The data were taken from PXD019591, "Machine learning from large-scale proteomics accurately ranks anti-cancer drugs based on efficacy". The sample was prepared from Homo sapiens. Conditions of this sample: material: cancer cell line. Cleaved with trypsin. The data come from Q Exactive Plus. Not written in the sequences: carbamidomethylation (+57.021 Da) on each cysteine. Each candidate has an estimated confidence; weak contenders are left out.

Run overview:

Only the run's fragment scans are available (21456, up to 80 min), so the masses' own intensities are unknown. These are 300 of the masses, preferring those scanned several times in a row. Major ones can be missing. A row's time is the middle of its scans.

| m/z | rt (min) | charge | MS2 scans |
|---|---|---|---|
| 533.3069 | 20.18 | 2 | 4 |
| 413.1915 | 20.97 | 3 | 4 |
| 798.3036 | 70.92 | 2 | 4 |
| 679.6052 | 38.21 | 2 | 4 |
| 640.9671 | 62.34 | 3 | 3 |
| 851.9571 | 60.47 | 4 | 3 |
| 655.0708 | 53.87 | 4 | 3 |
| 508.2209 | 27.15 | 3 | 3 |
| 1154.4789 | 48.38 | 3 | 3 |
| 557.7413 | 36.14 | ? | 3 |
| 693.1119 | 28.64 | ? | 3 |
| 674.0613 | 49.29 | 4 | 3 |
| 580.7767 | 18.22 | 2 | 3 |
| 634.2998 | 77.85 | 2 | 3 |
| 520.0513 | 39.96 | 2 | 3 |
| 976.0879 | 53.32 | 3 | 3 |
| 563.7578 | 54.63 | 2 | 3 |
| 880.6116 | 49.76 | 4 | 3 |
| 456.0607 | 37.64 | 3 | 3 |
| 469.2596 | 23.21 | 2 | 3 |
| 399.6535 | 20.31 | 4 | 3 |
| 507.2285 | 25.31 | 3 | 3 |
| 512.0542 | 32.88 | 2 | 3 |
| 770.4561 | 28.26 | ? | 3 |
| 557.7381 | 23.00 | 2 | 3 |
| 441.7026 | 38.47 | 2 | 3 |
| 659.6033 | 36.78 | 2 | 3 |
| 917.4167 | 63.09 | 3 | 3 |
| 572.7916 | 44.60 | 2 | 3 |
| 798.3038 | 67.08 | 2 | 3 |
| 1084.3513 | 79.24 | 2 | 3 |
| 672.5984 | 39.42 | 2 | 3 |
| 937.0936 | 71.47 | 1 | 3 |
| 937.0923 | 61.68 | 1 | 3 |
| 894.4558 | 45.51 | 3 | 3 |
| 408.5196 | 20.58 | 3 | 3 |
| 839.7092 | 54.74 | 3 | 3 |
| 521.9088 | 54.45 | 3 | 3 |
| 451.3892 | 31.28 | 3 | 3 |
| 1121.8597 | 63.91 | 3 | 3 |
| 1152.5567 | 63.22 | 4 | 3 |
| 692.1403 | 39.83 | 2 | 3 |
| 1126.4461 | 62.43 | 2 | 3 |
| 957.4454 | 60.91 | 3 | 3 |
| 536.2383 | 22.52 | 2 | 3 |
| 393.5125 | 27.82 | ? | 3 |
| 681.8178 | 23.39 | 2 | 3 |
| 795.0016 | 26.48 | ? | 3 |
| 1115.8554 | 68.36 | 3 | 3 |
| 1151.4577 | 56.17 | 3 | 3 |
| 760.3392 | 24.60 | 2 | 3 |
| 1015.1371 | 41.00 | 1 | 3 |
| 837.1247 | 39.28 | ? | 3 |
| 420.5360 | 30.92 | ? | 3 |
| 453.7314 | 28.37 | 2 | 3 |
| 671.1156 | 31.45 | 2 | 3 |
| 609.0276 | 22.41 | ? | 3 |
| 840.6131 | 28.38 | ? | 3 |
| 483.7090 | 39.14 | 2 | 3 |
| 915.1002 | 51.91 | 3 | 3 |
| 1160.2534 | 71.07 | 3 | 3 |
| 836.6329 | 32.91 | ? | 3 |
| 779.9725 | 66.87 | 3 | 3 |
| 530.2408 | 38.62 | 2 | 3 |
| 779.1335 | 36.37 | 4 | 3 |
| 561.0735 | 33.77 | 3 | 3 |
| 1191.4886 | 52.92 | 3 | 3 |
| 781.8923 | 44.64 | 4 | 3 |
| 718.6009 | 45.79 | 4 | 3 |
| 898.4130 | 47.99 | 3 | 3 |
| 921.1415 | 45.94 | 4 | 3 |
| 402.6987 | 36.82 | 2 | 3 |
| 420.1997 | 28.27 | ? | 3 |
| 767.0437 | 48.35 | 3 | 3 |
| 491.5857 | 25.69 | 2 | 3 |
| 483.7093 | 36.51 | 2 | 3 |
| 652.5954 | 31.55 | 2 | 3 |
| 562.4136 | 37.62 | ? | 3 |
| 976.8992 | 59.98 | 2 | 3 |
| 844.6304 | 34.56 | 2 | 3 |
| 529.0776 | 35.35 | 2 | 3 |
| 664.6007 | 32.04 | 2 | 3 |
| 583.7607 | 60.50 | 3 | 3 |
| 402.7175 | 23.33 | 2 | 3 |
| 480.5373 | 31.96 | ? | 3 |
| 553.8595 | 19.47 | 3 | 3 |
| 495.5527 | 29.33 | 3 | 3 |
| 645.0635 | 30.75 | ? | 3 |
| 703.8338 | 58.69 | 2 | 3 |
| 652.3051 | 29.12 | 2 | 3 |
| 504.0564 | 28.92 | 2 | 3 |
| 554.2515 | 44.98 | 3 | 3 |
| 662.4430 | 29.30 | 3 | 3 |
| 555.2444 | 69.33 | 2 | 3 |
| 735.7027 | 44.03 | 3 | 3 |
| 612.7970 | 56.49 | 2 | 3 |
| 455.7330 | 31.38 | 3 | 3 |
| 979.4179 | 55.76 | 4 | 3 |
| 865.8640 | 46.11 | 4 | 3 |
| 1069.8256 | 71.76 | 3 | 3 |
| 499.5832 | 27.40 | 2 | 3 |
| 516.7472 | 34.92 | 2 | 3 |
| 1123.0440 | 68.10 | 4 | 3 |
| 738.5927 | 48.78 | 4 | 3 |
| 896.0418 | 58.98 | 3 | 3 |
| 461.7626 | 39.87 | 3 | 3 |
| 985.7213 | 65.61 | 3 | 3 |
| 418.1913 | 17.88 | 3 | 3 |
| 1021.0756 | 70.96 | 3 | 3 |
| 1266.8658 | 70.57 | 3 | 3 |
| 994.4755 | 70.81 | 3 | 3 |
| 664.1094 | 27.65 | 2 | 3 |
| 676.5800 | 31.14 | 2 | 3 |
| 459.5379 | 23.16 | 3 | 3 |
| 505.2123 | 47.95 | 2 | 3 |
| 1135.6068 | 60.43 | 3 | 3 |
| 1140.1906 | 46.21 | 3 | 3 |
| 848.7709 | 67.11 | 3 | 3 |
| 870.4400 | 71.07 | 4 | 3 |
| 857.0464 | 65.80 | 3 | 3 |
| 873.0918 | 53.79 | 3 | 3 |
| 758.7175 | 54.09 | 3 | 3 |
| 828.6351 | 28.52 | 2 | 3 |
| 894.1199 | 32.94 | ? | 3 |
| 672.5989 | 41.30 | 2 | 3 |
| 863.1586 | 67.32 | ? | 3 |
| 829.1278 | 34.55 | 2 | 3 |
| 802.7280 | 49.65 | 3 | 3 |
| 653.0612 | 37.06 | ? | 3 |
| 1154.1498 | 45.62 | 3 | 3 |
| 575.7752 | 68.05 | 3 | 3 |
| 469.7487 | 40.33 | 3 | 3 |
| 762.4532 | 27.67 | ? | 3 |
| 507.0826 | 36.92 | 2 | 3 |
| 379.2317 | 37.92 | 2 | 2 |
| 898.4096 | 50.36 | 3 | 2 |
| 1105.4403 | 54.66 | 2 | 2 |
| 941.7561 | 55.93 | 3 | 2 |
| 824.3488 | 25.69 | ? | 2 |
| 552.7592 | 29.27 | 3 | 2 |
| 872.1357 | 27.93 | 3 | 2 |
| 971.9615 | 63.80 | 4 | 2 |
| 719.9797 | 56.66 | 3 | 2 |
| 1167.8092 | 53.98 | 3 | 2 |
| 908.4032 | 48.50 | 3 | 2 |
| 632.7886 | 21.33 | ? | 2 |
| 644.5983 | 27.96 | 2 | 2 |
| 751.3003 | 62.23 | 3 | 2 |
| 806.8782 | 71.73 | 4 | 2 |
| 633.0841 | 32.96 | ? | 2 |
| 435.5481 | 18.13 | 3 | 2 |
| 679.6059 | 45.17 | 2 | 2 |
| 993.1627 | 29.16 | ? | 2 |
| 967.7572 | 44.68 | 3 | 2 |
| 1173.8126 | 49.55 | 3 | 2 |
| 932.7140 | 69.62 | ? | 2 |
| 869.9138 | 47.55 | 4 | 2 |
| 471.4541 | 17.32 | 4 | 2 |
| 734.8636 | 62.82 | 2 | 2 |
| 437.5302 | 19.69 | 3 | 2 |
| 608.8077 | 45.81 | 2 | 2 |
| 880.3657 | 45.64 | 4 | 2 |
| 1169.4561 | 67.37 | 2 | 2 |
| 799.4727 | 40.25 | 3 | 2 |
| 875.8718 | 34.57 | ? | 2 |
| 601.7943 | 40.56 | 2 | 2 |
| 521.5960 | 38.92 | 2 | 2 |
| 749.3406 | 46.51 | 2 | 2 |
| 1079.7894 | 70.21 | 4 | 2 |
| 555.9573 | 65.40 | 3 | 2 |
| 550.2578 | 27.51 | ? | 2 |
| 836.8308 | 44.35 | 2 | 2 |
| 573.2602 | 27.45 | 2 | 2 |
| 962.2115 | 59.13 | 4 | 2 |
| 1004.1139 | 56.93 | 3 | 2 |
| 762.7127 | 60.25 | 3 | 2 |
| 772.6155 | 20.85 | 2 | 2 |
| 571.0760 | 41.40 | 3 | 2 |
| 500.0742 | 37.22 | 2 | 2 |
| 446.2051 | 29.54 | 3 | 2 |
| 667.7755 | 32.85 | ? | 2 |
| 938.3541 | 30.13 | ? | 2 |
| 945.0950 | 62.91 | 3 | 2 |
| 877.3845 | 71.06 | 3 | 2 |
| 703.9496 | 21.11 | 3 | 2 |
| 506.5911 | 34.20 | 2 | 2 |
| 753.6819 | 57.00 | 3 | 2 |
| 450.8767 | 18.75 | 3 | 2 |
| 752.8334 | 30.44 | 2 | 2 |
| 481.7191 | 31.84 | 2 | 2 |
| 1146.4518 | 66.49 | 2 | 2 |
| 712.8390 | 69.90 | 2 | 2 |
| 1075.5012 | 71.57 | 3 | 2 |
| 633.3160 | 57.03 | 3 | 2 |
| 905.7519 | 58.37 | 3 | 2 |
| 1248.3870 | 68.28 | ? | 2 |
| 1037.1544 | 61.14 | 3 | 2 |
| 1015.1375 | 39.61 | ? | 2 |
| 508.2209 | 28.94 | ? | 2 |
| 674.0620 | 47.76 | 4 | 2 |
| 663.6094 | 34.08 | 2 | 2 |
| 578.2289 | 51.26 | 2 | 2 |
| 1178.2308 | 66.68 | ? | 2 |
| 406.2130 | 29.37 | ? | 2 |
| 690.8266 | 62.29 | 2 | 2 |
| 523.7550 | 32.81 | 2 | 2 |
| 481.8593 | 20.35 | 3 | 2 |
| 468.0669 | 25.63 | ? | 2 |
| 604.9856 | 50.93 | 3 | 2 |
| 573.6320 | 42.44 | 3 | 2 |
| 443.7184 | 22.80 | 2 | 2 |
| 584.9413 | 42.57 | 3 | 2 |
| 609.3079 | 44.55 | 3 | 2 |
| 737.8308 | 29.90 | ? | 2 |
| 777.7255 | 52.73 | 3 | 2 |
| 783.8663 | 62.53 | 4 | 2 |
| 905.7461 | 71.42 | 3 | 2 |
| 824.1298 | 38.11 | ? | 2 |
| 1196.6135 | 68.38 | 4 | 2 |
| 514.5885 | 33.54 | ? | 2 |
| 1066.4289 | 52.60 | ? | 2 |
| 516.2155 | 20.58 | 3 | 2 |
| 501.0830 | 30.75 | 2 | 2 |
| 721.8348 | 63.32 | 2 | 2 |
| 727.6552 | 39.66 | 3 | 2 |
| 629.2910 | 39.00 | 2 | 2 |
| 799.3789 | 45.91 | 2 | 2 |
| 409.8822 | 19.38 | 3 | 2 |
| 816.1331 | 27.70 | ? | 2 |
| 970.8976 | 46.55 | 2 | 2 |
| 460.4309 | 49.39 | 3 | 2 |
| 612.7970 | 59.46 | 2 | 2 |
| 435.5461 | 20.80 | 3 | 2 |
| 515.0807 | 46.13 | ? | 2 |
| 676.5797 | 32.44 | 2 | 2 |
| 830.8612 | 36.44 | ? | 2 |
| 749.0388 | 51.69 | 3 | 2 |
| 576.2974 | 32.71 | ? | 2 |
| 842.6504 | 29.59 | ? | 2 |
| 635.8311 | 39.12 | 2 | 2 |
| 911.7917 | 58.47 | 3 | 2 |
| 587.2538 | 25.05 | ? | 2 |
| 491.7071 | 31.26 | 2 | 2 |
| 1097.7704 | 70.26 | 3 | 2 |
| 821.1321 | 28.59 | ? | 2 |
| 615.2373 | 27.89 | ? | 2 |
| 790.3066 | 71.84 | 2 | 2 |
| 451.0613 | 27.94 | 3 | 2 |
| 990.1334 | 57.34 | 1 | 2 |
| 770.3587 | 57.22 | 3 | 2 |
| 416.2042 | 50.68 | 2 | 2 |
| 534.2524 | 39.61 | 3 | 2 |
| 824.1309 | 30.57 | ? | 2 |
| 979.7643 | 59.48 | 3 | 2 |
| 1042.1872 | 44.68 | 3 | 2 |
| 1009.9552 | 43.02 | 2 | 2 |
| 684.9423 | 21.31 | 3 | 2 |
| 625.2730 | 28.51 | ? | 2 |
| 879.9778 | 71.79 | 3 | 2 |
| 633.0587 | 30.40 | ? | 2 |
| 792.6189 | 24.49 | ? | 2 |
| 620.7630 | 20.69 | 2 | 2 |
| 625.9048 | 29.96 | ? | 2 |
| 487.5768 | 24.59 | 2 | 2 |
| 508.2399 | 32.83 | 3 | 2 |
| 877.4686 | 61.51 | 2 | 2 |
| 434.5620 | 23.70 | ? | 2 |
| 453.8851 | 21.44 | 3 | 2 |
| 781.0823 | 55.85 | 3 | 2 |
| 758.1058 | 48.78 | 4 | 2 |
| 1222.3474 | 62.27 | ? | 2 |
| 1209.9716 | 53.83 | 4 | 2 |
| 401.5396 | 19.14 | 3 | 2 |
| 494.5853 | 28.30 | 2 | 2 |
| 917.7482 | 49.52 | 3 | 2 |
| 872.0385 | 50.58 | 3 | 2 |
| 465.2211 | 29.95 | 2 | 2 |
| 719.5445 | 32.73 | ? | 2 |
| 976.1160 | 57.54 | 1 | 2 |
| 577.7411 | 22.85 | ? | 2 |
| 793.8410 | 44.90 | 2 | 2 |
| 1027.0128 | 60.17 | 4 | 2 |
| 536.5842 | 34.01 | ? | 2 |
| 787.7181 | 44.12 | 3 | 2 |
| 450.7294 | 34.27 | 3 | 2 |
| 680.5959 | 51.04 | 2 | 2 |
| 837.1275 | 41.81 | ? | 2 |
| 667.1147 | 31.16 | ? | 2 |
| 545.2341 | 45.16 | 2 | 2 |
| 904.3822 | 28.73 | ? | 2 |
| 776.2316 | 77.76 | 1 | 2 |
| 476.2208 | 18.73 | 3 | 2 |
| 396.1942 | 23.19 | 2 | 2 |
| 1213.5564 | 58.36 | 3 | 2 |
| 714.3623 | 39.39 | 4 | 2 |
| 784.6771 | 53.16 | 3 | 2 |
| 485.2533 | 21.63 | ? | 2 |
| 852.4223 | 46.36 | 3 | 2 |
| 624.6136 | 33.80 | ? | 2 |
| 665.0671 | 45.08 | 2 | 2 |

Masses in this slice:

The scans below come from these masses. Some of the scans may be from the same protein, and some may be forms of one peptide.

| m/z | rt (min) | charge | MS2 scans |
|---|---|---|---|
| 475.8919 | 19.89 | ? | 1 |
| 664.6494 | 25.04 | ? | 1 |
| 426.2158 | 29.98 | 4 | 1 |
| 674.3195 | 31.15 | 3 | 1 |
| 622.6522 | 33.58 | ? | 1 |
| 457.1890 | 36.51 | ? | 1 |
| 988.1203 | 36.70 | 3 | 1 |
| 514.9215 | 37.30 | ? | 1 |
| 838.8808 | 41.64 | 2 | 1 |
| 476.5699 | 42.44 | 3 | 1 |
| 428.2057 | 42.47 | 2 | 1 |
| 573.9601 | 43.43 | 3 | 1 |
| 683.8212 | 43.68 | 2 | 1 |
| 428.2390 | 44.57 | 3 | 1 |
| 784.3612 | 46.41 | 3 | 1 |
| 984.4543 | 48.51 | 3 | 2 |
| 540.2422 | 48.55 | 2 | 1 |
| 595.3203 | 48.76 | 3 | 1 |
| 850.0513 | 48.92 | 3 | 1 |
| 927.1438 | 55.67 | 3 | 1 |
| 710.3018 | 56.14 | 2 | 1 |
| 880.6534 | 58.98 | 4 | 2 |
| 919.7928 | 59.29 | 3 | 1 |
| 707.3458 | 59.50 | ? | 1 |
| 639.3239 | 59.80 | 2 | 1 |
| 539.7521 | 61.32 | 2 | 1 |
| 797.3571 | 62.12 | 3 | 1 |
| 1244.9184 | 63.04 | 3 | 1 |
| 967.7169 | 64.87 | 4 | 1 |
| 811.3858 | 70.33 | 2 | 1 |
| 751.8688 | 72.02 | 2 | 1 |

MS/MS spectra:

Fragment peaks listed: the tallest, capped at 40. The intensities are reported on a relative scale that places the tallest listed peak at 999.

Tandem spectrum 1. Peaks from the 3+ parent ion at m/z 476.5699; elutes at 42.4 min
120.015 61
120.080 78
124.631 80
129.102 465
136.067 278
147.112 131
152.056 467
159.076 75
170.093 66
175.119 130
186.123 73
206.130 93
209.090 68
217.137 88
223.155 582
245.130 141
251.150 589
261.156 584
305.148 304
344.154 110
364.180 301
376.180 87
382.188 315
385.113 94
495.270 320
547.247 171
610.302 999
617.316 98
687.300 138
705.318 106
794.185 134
Rank 1: HIMIDLGTGNN[Deamidated]NK (prob. 0.90) or HIMIDLGTGNNN[Deamidated]K (prob. 0.05)
Source protein: Thioredoxin-like protein 4A (TXNL4A, P83876)
Peak identities (best match):
147.112 y1
261.156 y2
376.180 y3
547.247 y5
705.318 y7
251.150 b2
382.188 b3
495.270 b4
610.302 b5
129.102 y1-H2O
687.300 y7-H2O
344.154 y7-H2O 2+
364.180 b3-H2O
223.155 a2
159.076 internal GT
217.137 internal IM-CO
245.130 internal IM

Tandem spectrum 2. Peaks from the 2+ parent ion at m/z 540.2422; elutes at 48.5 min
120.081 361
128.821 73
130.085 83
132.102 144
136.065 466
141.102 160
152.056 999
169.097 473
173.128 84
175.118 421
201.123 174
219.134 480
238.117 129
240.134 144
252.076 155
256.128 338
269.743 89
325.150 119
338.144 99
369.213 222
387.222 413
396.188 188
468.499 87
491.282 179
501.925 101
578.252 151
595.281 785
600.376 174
Rank 1: unassigned

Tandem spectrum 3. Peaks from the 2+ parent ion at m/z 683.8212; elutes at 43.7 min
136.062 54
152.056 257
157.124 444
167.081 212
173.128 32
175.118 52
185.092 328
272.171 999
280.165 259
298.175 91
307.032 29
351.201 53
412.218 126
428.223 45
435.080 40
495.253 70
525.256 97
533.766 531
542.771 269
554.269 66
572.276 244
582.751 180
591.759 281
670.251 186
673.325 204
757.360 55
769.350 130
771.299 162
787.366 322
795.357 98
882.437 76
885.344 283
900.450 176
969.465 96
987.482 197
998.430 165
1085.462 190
Rank 1: ALPSLNTGSSS[Phospho]PR (prob. 0.90) or ALPSLNTGSS[Phospho]SPR (prob. 0.05)
Source protein: TRAF-type zinc finger domain-containing protein 1 (TRAFD1, O14545)
Peak identities (best match):
175.118 y1
272.171 y2
670.251 y6
771.299 y7
885.344 y8
998.430 y9
1085.462 y10
591.759 y11 2+
428.223 y4-H3PO4
572.276 y6-H3PO4
673.325 y7-H3PO4
787.366 y8-H3PO4
900.450 y9-H3PO4
987.482 y10-H3PO4
542.771 y11-H3PO4 2+
582.751 y11-H2O 2+
351.201 b4-H2O
167.081 internal PS-H2O
185.092 internal PS
280.165 internal LPS-H2O
298.175 internal LPS
412.218 internal PSLN

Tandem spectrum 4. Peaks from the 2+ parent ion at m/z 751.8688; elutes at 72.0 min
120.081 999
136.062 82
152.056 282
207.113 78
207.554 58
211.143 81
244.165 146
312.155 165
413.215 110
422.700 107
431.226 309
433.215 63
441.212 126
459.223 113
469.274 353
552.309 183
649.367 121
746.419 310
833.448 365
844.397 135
Rank 1: [Gln->pyro-Glu]-QLSFISPPT[Phospho]PQPK (prob. 0.99)
Source protein: U4/U6 small nuclear ribonucleoprotein Prp3 (PRPF3, O43395)
Peak identities:
244.165 y2
469.274 y4
844.397 y7
422.700 y7 2+
312.155 b3
459.223 b4
552.309 y5-H3PO4
649.367 y6-H3PO4
746.419 y7-H3PO4
833.448 y8-H3PO4
207.113 b2-H2O
441.212 b4-H2O
431.226 a4
120.081 imm F

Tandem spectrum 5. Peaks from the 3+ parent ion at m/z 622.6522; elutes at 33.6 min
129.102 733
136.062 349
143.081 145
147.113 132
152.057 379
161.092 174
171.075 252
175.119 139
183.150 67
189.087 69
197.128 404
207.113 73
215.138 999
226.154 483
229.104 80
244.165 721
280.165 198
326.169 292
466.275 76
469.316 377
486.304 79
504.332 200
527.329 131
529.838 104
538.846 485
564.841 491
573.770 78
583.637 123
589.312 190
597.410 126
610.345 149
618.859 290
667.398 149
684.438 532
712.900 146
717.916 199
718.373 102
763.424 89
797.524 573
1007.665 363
Rank 1: ELTSTCS[Phospho]PIISKPKPK (prob. 0.99)
Source protein: Heat shock 70 kDa protein 4 (HSPA4, P34932)
Peak identities:
147.113 y1
244.165 y2
469.316 y4
597.410 y5
684.438 y6
797.524 y7
1007.665 y9
504.332 y9 2+
718.373 y12 2+
129.102 y1-H2O
226.154 y2-H2O
538.846 y10-H3PO4 2+
618.859 y11-H3PO4 2+
712.900 y13-H3PO4 2+
763.424 y14-H3PO4 2+
326.169 b3-H2O
215.138 a2
161.092 internal TS-CO
171.075 internal TS-H2O
189.087 internal TS

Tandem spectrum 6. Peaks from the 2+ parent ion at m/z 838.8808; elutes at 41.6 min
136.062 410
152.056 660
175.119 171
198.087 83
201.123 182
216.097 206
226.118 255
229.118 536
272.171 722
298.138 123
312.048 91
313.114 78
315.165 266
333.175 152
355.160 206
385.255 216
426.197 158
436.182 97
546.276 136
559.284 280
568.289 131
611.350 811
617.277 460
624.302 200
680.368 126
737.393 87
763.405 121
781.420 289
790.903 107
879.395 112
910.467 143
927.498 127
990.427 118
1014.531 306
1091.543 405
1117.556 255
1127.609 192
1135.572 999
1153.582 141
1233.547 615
Rank 1: LDSQPQETS[Phospho]PELPR (prob. 0.98)
Source protein: TRAF-type zinc finger domain-containing protein 1 (TRAFD1, O14545)
Peak identities:
175.119 y1
272.171 y2
385.255 y3
611.350 y5
879.395 y7
1233.547 y10
617.277 y10 2+
229.118 b2
680.368 y6-H3PO4
781.420 y7-H3PO4
910.467 y8-H3PO4
990.427 y8-H2O
1135.572 y10-H3PO4
568.289 y10-H3PO4 2+
298.138 b3-H2O
426.197 b4-H2O
201.123 a2
198.087 internal SQ-H2O
216.097 internal SQ
226.118 internal QP
355.160 internal PQE

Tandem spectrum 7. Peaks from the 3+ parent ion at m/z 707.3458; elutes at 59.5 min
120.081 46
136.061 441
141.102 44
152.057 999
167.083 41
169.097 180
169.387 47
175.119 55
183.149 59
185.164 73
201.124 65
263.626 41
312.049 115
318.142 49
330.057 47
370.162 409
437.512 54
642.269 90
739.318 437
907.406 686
Rank 1: VTPLPSLAS[Phospho]PAVPAPGYCSR (prob. 0.70) or VTPLPS[Phospho]LASPAVPAPGYCSR (prob. 0.10) or VT[Phospho]PLPSLASPAVPAPGYCSR (prob. 0.05)
Source protein: Holliday junction recognition protein (HJURP, Q8NCD3)
Peak identities (best match):
175.119 y1
642.269 y5
739.318 y6
370.162 y6 2+
907.406 y8
201.124 b2
141.102 internal PA-CO
169.097 internal PA
318.142 internal PGY

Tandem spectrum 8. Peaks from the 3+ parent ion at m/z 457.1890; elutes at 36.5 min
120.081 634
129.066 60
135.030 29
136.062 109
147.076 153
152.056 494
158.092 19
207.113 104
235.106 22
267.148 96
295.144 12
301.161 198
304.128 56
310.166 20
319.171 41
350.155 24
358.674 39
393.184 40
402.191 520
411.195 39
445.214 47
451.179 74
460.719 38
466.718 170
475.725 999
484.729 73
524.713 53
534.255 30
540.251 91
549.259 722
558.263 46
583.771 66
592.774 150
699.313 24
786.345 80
Rank 1: SSFFSDRGS[Phospho]GSR (prob. 0.90) or SSFFSDRGSGS[Phospho]R (prob. 0.05)
Source protein: ATP-dependent RNA helicase DDX3X (DDX3X, O00571)
Peak identities (best match):
319.171 y3
350.155 y6 2+
451.179 y8 2+
524.713 y9 2+
158.092 y1-NH3
301.161 y3-H2O
445.214 y5-H3PO4
358.674 y7-H3PO4 2+
402.191 y8-H3PO4 2+
475.725 y9-H3PO4 2+
549.259 y10-H3PO4 2+
592.774 y11-H3PO4 2+
304.128 b3-H2O
147.076 a2
207.113 internal SF-CO
235.106 internal SF
267.148 internal FF-CO
295.144 internal FF
120.081 imm F

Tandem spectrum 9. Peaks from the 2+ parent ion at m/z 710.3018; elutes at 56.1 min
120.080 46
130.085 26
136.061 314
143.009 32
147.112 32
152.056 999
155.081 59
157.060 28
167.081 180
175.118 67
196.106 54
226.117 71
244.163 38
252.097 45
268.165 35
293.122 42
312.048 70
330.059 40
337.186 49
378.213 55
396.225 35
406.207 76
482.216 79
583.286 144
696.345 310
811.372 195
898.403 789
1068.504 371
Rank 1: SS[Phospho]PGLSDTIFCR (prob. 0.65) or S[Phospho]SPGLSDTIFCR (prob. 0.35)
Source protein: Ubiquitin carboxyl-terminal hydrolase MINDY-3 (MINDY3, Q9H8M7)
Peak identities (best match):
175.118 y1
482.216 y3
696.345 y5
811.372 y6
898.403 y7
1068.504 y9
583.286 y10 2+
157.060 b2-H3PO4
155.081 internal PG
268.165 internal PGL
120.080 imm F

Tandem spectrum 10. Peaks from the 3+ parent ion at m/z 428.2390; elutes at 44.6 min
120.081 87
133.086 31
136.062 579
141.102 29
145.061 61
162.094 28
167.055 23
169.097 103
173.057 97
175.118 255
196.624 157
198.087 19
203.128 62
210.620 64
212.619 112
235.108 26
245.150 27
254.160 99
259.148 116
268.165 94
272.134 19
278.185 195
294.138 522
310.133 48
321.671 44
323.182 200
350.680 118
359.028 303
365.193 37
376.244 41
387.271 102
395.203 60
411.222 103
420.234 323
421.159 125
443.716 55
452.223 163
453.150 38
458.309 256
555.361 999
Rank 1: PRS[Phospho]PPLPAVIR (prob. 0.99)
Source protein: ATPase MORC2 (MORC2, Q9Y6X9)
Peak identities:
175.118 y1
387.271 y3
458.309 y4
555.361 y5
278.185 y5 2+
254.160 b2
421.159 b3
323.182 b3-H3PO4
162.094 b3-H3PO4 2+
420.234 b4-H3PO4
210.620 b4-H3PO4 2+
259.148 b5-H3PO4 2+
141.102 internal PA-CO
169.097 internal PA
268.165 internal PAV

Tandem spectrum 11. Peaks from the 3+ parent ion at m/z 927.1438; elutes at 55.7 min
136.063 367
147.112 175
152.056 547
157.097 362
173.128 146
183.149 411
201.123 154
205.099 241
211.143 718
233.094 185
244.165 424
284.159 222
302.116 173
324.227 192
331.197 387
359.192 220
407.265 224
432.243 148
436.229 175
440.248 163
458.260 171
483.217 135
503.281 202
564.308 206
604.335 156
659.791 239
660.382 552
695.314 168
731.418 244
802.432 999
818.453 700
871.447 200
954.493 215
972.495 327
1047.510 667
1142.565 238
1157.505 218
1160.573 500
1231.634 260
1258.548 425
Rank 1: ISTVAVQSVNAGAPLITSTS[Phospho]PTTATSPK (prob. 0.90)
Source protein: ETS-related transcription factor Elf-2 (ELF2, Q15723)
Peak identities:
147.112 y1
244.165 y2
331.197 y3
432.243 y4
503.281 y5
802.432 y8
1157.505 y11
1258.548 y12
201.123 b2
157.097 y3-H2O 2+
871.447 y9-H3PO4
436.229 y9-H3PO4 2+
972.495 y10-H3PO4
1160.573 y12-H3PO4
284.159 b3-H2O
173.128 a2
183.149 internal PL-CO
211.143 internal PL
324.227 internal PLI
359.192 internal STVA

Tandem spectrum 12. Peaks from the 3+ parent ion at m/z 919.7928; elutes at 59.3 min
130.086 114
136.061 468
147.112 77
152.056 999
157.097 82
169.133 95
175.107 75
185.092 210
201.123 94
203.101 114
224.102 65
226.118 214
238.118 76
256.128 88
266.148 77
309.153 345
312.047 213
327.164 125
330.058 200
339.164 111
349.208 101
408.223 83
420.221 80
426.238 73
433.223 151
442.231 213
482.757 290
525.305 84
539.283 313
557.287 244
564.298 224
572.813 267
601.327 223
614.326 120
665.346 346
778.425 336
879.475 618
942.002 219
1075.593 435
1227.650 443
Rank 1: TTPSATSLPQTVVMTS[Phospho]PVTLTSQTTK (prob. 0.80) or other (prob. 0.20)
Source protein: Cyclic AMP-dependent transcription factor ATF-1 (ATF1, P18846), if the peptide is right
Peak identities:
147.112 y1
349.208 y3
175.107 y3 2+
564.298 y5
665.346 y6
778.425 y7
879.475 y8
1075.593 y10
203.101 b2
130.086 y1-NH3
572.813 y11-H3PO4 2+
185.092 b2-H2O
238.118 internal PSA-H2O
256.128 internal PSA
309.153 internal PQT-H2O
327.164 internal PQT
525.305 internal PQTVV
557.287 internal PSATSL

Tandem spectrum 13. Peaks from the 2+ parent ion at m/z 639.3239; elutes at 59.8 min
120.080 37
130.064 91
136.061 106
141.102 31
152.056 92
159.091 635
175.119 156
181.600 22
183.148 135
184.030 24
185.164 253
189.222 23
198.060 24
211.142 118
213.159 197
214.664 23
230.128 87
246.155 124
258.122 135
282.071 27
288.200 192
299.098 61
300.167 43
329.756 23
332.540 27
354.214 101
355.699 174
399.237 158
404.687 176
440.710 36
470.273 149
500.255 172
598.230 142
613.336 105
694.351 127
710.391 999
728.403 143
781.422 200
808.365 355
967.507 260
Rank 1: VIWAPLGGGT[Phospho]AR (prob. 0.99)
Source protein: Isoform 2 of Rho GTPase-activating protein 22 (ARHGAP22, Q7Z5H3-2)
Peak identities:
175.119 y1
246.155 y2
598.230 y6
808.365 y8
404.687 y8 2+
213.159 b2
399.237 b3
470.273 b4
500.255 y6-H3PO4
613.336 y7-H3PO4
710.391 y8-H3PO4
355.699 y8-H3PO4 2+
781.422 y9-H3PO4
967.507 y10-H3PO4
185.164 a2
183.148 internal PL-CO
211.142 internal PL
230.128 internal WA-CO
258.122 internal WA
300.167 internal IW
159.091 imm W

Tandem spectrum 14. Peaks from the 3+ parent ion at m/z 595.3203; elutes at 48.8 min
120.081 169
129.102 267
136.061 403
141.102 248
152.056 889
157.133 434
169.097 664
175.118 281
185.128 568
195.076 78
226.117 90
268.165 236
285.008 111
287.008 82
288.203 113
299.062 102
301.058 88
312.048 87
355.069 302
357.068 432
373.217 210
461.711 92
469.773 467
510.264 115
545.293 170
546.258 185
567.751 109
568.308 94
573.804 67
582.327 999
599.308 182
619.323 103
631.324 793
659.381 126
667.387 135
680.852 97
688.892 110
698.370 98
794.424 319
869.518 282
Rank 1: ALAPAVPQS[Phospho]PLKNELR (prob. 0.99)
Source protein: Holliday junction recognition protein (HJURP, Q8NCD3)
Peak identities:
175.118 y1
288.203 y2
659.381 y5
869.518 y7
631.324 y10 2+
680.852 y11 2+
510.264 y13 3+
185.128 b2
469.773 y8-H3PO4 2+
582.327 y10-H3PO4 2+
667.387 y12-H3PO4 2+
157.133 a2
141.102 internal AP-CO
169.097 internal AP
226.117 internal PQ
268.165 internal PAV

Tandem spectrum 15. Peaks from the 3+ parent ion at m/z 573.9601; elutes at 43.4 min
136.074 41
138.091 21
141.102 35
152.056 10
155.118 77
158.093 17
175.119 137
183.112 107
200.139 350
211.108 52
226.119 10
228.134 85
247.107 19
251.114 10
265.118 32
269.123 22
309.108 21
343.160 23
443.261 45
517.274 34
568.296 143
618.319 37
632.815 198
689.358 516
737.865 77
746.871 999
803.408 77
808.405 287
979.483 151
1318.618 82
Rank 1: NLDQM[Oxidation]KKQISDVER (prob. 0.80) or other (prob. 0.20)
Source protein: Protein diaphanous homolog 1 (DIAPH1, O60610), if the peptide is right
Peak identities:
175.119 y1
689.358 y11 2+
746.871 y12 2+
803.408 y13 2+
228.134 b2
343.160 b3
158.093 y1-NH3
737.865 y12-H2O 2+
211.108 b2-NH3
200.139 a2

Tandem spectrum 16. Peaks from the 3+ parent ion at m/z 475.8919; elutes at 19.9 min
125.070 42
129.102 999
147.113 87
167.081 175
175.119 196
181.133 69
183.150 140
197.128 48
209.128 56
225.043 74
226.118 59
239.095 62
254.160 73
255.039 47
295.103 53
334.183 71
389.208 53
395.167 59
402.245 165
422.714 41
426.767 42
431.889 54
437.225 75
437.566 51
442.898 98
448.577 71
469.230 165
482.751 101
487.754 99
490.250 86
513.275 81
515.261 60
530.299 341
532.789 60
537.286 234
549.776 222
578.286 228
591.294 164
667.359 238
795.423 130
Rank 1: KTS[Phospho]YAQHQQVR (prob. 0.85) or KT[Phospho]SYAQHQQVR (prob. 0.10) or KTSY[Phospho]AQHQQVR (prob. 0.05)
Source protein: Small ribosomal subunit protein eS1 (RPS3A, P61247)
Peak identities (best match):
175.119 y1
402.245 y3
530.299 y4
667.359 y5
334.183 y5 2+
795.423 y6
515.261 y8 2+
513.275 y4-NH3
549.776 y9-H3PO4 2+

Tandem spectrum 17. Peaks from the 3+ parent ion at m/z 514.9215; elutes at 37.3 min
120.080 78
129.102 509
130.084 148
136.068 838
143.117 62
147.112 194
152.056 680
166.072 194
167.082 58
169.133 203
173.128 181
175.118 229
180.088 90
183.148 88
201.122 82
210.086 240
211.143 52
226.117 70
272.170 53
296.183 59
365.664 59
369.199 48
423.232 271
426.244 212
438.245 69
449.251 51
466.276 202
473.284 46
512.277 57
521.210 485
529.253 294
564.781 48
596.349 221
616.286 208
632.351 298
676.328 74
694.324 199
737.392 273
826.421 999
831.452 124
Rank 1: KS[Phospho]PQPVPLSPCPR (prob. 0.99)
Source protein: Isoform 2 of RING-type E3 ubiquitin-protein ligase PPIL2 (PPIL2, Q13356-2)
Peak identities:
175.118 y1
272.170 y2
529.253 y4
616.286 y5
826.421 y7
521.210 b4
423.232 b4-H3PO4

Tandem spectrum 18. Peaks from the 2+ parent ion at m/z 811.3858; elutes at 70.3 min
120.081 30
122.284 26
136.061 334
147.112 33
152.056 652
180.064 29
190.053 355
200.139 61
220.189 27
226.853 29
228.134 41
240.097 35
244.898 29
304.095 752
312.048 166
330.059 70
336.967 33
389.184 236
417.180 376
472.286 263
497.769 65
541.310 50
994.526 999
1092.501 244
Rank 1: [Acetyl]-M[Oxidation]NLLPNIES[Phospho]PVTR (prob. 0.99)
Source protein: 26S proteasome regulatory subunit 6A (PSMC3, P17980)
Peak identities:
472.286 y4
1092.501 y9
190.053 b1
304.095 b2
417.180 b3
541.310 y5-H3PO4
994.526 y9-H3PO4
497.769 y9-H3PO4 2+
240.097 b2-CH4SO
389.184 a3
200.139 internal NL-CO
228.134 internal NL

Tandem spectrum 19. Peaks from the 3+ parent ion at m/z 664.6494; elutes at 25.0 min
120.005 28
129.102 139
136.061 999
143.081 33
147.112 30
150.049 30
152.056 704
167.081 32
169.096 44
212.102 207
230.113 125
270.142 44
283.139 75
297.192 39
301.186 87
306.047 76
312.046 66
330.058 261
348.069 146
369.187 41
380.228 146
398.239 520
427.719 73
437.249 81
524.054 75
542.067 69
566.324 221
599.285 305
Rank 1: AASAPAKGT[Phospho]PGKGAT[Phospho]PAPPGK (prob. 0.75) or AAS[Phospho]APAKGTPGKGAT[Phospho]PAPPGK (prob. 0.10) or other (prob. 0.15)
Source protein: Treacle protein (TCOF1, Q13428)
Peak identities (best match):
147.112 y1
301.186 y3
398.239 y4
566.324 y6
143.081 b2
230.113 b3
129.102 y1-H2O
380.228 y4-H2O
212.102 b3-H2O
283.139 b4-H2O
297.192 internal PAK

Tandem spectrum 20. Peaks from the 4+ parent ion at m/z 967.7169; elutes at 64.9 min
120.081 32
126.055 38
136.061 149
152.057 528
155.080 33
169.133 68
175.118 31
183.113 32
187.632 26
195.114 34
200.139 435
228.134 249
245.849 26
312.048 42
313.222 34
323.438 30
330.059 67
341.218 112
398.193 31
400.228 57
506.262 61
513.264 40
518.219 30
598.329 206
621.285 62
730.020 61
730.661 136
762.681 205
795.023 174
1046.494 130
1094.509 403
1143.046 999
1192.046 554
Rank 1: NIIGDISTSTVSTPVPPPVDDTWLQSASSHS[Phospho]PTPQR (prob. 0.35) or NIIGDISTSTVSTPVPPPVDDTWLQSASS[Phospho]HSPTPQR (prob. 0.10) or NIIGDISTSTVSTPVPPPVDDTWLQSAS[Phospho]SHSPTPQR (prob. 0.05) or NIIGDISTSTVSTPVPPPVDDTWLQS[Phospho]ASSHSPTPQR (prob. 0.05) or other (prob. 0.45)
Source protein: Dynamin-2 (DNM2, P50570), if the peptide is right
Peak identities (best match):
175.118 y1
400.228 y3
598.329 y5
762.681 y20 3+
1192.046 y21 2+
795.023 y21 3+
228.134 b2
341.218 b3
513.264 b5
1094.509 y20-H3PO4 2+
1143.046 y21-H3PO4 2+
200.139 a2
313.222 a3
195.114 internal PP
506.262 internal PPPVD
621.285 internal PPPVDD

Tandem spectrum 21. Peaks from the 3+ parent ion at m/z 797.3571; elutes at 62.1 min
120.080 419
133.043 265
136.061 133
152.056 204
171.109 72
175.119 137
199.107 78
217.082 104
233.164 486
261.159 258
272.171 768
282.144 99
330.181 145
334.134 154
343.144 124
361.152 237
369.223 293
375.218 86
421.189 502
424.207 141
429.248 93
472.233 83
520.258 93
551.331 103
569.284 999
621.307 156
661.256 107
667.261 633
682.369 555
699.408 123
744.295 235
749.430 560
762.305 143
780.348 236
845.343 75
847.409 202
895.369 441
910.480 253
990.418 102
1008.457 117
Rank 1: FICVTPTTCSNTIDLPMS[Phospho]PR (prob. 0.99)
Source protein: Signal transducer and activator of transcription 3 (STAT3, P40763)
Peak identities:
175.119 y1
272.171 y2
667.261 y5
334.134 y5 2+
780.348 y6
895.369 y7
1008.457 y8
261.159 b2
421.189 b3
520.258 b4
621.307 b5
472.233 y4-H3PO4
569.284 y5-H3PO4
682.369 y6-H3PO4
910.480 y8-H3PO4
233.164 a2
199.107 internal TP
343.144 internal CVT-H2O
361.152 internal CVT
661.256 internal PTTCSN
120.080 imm F
133.043 imm C(cam)

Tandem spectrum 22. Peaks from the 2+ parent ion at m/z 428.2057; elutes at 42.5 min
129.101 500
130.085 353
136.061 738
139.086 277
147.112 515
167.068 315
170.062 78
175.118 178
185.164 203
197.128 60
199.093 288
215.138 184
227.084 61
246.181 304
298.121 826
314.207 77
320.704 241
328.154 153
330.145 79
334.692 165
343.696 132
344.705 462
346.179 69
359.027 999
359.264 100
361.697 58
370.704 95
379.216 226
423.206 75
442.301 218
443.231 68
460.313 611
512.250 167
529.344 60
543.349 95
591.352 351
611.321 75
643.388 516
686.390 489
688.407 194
Rank 1: S[Phospho]PMTLVK (prob. 0.99)
Source protein: Lysine-specific demethylase 4C (KDM4C, Q9H3R0)
Peak identities:
147.112 y1
246.181 y2
359.264 y3
460.313 y4
591.352 y5
688.407 y6
344.705 y6 2+
129.101 y1-H2O
130.085 y1-NH3
442.301 y4-H2O
298.121 b3-H3PO4
512.250 b5-H3PO4
611.321 b6-H3PO4
379.216 precursor-H3PO4 2+
197.128 internal TL-H2O
215.138 internal TL
314.207 internal TLV
330.145 internal PMT
346.179 internal MTL
443.231 internal PMTL

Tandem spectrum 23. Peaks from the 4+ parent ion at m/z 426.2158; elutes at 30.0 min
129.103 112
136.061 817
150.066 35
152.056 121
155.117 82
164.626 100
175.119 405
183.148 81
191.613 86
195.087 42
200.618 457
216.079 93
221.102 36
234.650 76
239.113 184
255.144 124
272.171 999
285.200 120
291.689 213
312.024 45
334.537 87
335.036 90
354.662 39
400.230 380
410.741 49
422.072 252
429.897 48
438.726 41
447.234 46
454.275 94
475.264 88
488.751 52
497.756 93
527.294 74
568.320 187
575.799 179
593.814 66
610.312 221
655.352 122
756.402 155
Rank 1: RKDPLTHTSNS[Phospho]LPR (prob. 0.98)
Source protein: Spastin (SPAST, Q9UBP0)
Peak identities:
175.119 y1
272.171 y2
285.200 b2
400.230 b3
200.618 b3 2+
475.264 b8 2+
575.799 b10 2+
255.144 y2-NH3
454.275 y4-H3PO4
568.320 y5-H3PO4
655.352 y6-H3PO4
756.402 y7-H3PO4
447.234 y8-H3PO4 2+
497.756 y9-H3PO4 2+
191.613 b3-H2O 2+
610.312 b11-H3PO4 2+
221.102 internal TH-H2O
239.113 internal TH

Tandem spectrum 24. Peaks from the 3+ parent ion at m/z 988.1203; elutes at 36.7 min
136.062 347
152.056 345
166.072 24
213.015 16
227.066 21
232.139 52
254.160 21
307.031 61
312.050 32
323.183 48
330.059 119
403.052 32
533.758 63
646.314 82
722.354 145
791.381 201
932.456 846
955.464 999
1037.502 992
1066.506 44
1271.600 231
Rank 1: S[Phospho]PRPQQDPARPQEPTMPPPETPSEGR (prob. 0.60) or other (prob. 0.40)
Source protein: Protein PML (PML, P29590), if the peptide is right
Peak identities:
232.139 y2
646.314 y6
1066.506 y10
533.758 y10 2+
1037.502 y19 2+
1271.600 y23 2+
932.456 y25 3+
323.183 b3-H3PO4
791.381 b7-H3PO4
955.464 precursor-H3PO4 3+
254.160 internal PR
722.354 internal PRPQQD

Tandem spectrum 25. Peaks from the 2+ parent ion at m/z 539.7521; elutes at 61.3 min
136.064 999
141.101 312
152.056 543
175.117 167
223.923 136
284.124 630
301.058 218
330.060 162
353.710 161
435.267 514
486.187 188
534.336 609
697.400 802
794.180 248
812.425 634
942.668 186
Rank 1: S[Phospho]VDYVLFR (prob. 0.99)
Source protein: Protein ENTREP3 (ENTREP3, P81408)
Peak identities:
175.117 y1
435.267 y3
534.336 y4
697.400 y5
812.425 y6
284.124 b3-H3PO4

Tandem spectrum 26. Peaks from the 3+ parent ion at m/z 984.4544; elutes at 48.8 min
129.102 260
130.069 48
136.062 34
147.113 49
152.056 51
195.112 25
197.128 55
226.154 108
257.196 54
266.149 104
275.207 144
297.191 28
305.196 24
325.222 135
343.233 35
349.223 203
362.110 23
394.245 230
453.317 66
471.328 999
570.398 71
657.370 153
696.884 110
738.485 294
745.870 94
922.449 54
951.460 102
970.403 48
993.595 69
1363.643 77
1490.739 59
Rank 1: KPPAPPS[Phospho]PVQSQS[Phospho]PSTNWS[Phospho]PAVPVKK (prob. 0.70) or KPPAPPS[Phospho]PVQS[Phospho]QSPSTNWS[Phospho]PAVPVKK (prob. 0.10) or other (prob. 0.20)
Source protein: Serine/arginine repetitive matrix protein 1 (SRRM1, Q8IYB3), if the peptide is right
Peak identities (best match):
147.113 y1
275.207 y2
471.328 y4
570.398 y5
738.485 y7
1490.739 y13
745.870 y13 2+
226.154 b2
394.245 b4
951.460 b9
129.102 y1-H2O
257.196 y2-H2O
453.317 y4-H2O
993.595 y9-H3PO4
696.884 y13-H3PO4 2+
305.196 b3-H2O
657.370 b7-H3PO4
1363.643 b13-H3PO4
195.112 internal PP
197.128 internal PV
266.149 internal PPA
325.222 internal PVK
362.110 internal PPS[Phospho]

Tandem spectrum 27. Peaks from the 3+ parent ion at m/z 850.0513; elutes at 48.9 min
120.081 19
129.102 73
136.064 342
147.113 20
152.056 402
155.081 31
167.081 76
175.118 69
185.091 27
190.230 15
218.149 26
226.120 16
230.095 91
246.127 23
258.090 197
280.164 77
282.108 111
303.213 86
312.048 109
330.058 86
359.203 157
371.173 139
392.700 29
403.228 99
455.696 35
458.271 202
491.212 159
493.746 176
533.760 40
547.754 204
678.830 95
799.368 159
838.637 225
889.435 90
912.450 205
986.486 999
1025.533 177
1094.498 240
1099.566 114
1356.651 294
Rank 1: S[Phospho]PDSCRPQALPCLPSTQDVPSR (prob. 0.90) or SPDS[Phospho]CRPQALPCLPSTQDVPSR (prob. 0.10)
Source protein: Inversin (INVS, Q9Y283)
Peak identities (best match):
175.118 y1
359.203 y3
458.271 y4
889.435 y8
986.486 y9
493.746 y9 2+
1099.566 y10
1356.651 y12
678.830 y12 2+
392.700 y7-H2O 2+
167.081 b2-H3PO4
282.108 b3-H3PO4
455.696 b8-H3PO4 2+
491.212 b9-H3PO4 2+
1094.498 b10-H3PO4
547.754 b10-H3PO4 2+
185.091 internal PS
226.120 internal PQ
230.095 internal PC-CO
258.090 internal PC
371.173 internal LPC

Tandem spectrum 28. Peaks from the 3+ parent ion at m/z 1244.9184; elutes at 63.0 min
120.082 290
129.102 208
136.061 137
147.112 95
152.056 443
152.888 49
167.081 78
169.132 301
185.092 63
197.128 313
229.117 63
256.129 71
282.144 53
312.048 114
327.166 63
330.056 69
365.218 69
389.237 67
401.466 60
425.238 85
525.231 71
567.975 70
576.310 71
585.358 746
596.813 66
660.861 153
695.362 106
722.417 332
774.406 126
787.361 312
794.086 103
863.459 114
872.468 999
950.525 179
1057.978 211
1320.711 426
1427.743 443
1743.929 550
Rank 1: GAGFNQNNGAGSENFGLGVVPVSAS[Phospho]PSSVEVHPVLEK picked at isotope +1 (prob. 0.70) or GAGFNQNNGAGSENFGLGVVPVS[Phospho]ASPSSVEVHPVLEK picked at isotope +1 (prob. 0.20)
Source protein: YTH domain-containing family protein 3 (YTHDF3, Q7Z739)
Peak identities (best match):
147.112 y1
389.237 y3
585.358 y5
722.417 y6
950.525 y8
1320.711 y12
660.861 y12 2+
129.102 y1-H2O
695.362 y13-H3PO4 2+
774.406 y15-H3PO4 2+
1743.929 y17-H3PO4
872.468 y17-H3PO4 2+
167.081 internal PS-H2O
169.132 internal VP-CO
185.092 internal PS
197.128 internal VP
229.117 internal VE
120.082 imm F

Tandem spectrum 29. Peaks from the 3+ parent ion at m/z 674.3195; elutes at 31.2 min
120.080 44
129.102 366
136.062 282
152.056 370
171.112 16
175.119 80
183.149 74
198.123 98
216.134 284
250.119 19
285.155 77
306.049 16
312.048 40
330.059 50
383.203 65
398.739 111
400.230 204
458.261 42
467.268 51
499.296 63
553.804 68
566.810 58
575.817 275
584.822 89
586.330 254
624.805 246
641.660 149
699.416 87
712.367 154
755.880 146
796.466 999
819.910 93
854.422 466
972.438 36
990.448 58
Rank 1: SKS[Phospho]QSSGSSATHPISVPGAR (prob. 0.95)
Source protein: Insulin receptor substrate 2 (IRS2, Q9Y4H2)
Peak identities:
175.119 y1
400.230 y4
499.296 y5
586.330 y6
699.416 y7
796.466 y8
398.739 y8 2+
467.268 y9 2+
712.367 y15 2+
755.880 y16 2+
819.910 y17 2+
216.134 b2
383.203 y4-NH3
458.261 y9-H2O 2+
854.422 y18-H3PO4 2+
198.123 b2-H2O
285.155 b3-H3PO4
990.448 b11-H3PO4
641.660 precursor-H3PO4 3+

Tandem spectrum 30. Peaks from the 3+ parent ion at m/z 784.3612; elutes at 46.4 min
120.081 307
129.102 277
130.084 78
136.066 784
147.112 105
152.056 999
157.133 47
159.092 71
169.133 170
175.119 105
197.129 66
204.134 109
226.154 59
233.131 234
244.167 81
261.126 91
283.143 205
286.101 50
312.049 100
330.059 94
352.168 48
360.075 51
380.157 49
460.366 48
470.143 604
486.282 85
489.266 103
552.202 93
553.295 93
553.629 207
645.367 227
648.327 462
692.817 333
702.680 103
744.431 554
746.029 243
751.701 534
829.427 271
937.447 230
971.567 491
Rank 1: FYS[Phospho]SEHEYSGLNIVRPSTGK (prob. 0.55) or FYSS[Phospho]EHEYSGLNIVRPSTGK (prob. 0.20) or other (prob. 0.25)
Source protein: UBX domain-containing protein 2B (UBXN2B, Q14CS0), if the peptide is right
Peak identities (best match):
147.112 y1
204.134 y2
489.266 y5
645.367 y6
744.431 y7
971.567 y9
486.282 y9 2+
829.427 y15 2+
129.102 y1-H2O
130.084 y1-NH3
380.157 b3-H3PO4
283.143 a2
751.701 precursor-H3PO4 3+
120.081 imm F

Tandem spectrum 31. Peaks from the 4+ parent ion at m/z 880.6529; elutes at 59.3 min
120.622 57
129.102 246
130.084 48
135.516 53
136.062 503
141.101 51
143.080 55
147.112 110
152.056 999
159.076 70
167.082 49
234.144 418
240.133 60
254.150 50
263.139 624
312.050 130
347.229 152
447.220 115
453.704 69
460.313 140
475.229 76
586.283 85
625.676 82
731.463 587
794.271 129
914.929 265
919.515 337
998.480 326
Rank 1: KEAESCDCLQGFQLTHSLGGGTGS[Phospho]GMGTLLISK (prob. 0.15) or KEAESCDCLQGFQLTHSLGGGT[Phospho]GSGMGTLLISK (prob. 0.10) or KEAESCDCLQGFQLTHS[Phospho]LGGGTGSGMGTLLISK (prob. 0.10) or KEAES[Phospho]CDCLQGFQLTHSLGGGTGSGMGTLLISK (prob. 0.10) or other (prob. 0.55)
Source protein: Tubulin beta chain (TUBB, P07437) (or a close relative), if the peptide is right
Peak identities (best match):
147.112 y1
234.144 y2
347.229 y3
460.313 y4
731.463 y7
919.515 y9
129.102 y1-H2O
130.084 y1-NH3
240.133 b2-H2O

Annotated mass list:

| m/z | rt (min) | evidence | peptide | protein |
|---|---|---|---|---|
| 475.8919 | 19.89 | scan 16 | KTS[Phospho]YAQHQQVR (site uncertain) | RPS3A |
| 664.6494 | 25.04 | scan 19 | AASAPAKGT[Phospho]PGKGAT[Phospho]PAPPGK (site uncertain) | TCOF1 |
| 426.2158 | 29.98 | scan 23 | RKDPLTHTSNS[Phospho]LPR | SPAST |
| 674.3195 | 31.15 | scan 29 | SKS[Phospho]QSSGSSATHPISVPGAR | IRS2 |
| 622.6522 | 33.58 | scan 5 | ELTSTCS[Phospho]PIISKPKPK | HSPA4 |
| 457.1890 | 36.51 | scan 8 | SSFFSDRGS[Phospho]GSR (site uncertain) | DDX3X |
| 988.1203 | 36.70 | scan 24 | S[Phospho]PRPQQDPARPQEPTMPPPETPSEGR (uncertain) | PML, if the peptide is right |
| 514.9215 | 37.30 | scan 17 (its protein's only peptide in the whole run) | KS[Phospho]PQPVPLSPCPR | PPIL2 (rests on one peptide) |
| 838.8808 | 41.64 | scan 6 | LDSQPQETS[Phospho]PELPR | TRAFD1 |
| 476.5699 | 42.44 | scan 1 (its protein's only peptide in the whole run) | HIMIDLGTGNN[Deamidated]NK (site uncertain) | TXNL4A (rests on one peptide) |
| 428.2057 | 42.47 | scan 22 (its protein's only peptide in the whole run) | S[Phospho]PMTLVK | KDM4C (rests on one peptide) |
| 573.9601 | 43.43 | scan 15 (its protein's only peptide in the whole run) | NLDQM[Oxidation]KKQISDVER (uncertain) | DIAPH1, if the peptide is right (rests on one peptide) |
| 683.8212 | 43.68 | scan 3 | ALPSLNTGSSS[Phospho]PR (site uncertain) | TRAFD1 |
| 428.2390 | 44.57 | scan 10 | PRS[Phospho]PPLPAVIR | MORC2 |
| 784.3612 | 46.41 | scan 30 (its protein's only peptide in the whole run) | FYS[Phospho]SEHEYSGLNIVRPSTGK (uncertain) | UBXN2B, if the peptide is right (rests on one peptide) |
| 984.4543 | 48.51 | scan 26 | KPPAPPS[Phospho]PVQSQS[Phospho]PSTNWS[Phospho]PAVPVKK (uncertain) | SRRM1, if the peptide is right |
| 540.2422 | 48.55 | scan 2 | unknown | - |
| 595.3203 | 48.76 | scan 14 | ALAPAVPQS[Phospho]PLKNELR | HJURP |
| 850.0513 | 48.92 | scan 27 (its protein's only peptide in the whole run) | S[Phospho]PDSCRPQALPCLPSTQDVPSR (site uncertain) | INVS (rests on one peptide) |
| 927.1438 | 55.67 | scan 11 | ISTVAVQSVNAGAPLITSTS[Phospho]PTTATSPK | ELF2 |
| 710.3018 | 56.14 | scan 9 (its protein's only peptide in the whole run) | SS[Phospho]PGLSDTIFCR (site uncertain) | MINDY3 (rests on one peptide) |
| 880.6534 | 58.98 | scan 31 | KEAESCDCLQGFQLTHSLGGGTGS[Phospho]GMGTLLISK (only a guess) | TUBB (or a close relative), if the peptide is right |
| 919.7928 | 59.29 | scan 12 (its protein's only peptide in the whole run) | TTPSATSLPQTVVMTS[Phospho]PVTLTSQTTK (uncertain) | ATF1, if the peptide is right (rests on one peptide) |
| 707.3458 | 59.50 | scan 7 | VTPLPSLAS[Phospho]PAVPAPGYCSR (site uncertain) | HJURP |
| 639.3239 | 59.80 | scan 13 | VIWAPLGGGT[Phospho]AR | ARHGAP22 |
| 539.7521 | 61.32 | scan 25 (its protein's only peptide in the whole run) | S[Phospho]VDYVLFR | ENTREP3 (rests on one peptide) |
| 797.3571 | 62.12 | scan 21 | FICVTPTTCSNTIDLPMS[Phospho]PR | STAT3 |
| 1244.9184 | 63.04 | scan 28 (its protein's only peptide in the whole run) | GAGFNQNNGAGSENFGLGVVPVSAS[Phospho]PSSVEVHPVLEK picked at isotope +1 (site uncertain) | YTHDF3 (rests on one peptide) |
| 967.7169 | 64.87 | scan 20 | NIIGDISTSTVSTPVPPPVDDTWLQSASSHS[Phospho]PTPQR (only a guess) | DNM2, if the peptide is right |
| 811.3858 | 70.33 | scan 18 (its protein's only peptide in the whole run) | [Acetyl]-M[Oxidation]NLLPNIES[Phospho]PVTR | PSMC3 (rests on one peptide) |
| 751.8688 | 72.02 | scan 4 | [Gln->pyro-Glu]-QLSFISPPT[Phospho]PQPK | PRPF3 |

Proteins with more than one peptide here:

- Scans 3 and 6: 2 peptides of TRAF-type zinc finger domain-containing protein 1 (TRAFD1, O14545). These scans cover residues 317-329 and 407-420 of its 582 residues.
- Scans 7 and 14: 2 peptides of Holliday junction recognition protein (HJURP, Q8NCD3). These scans cover residues 132-147 and 177-196 of its 748 residues.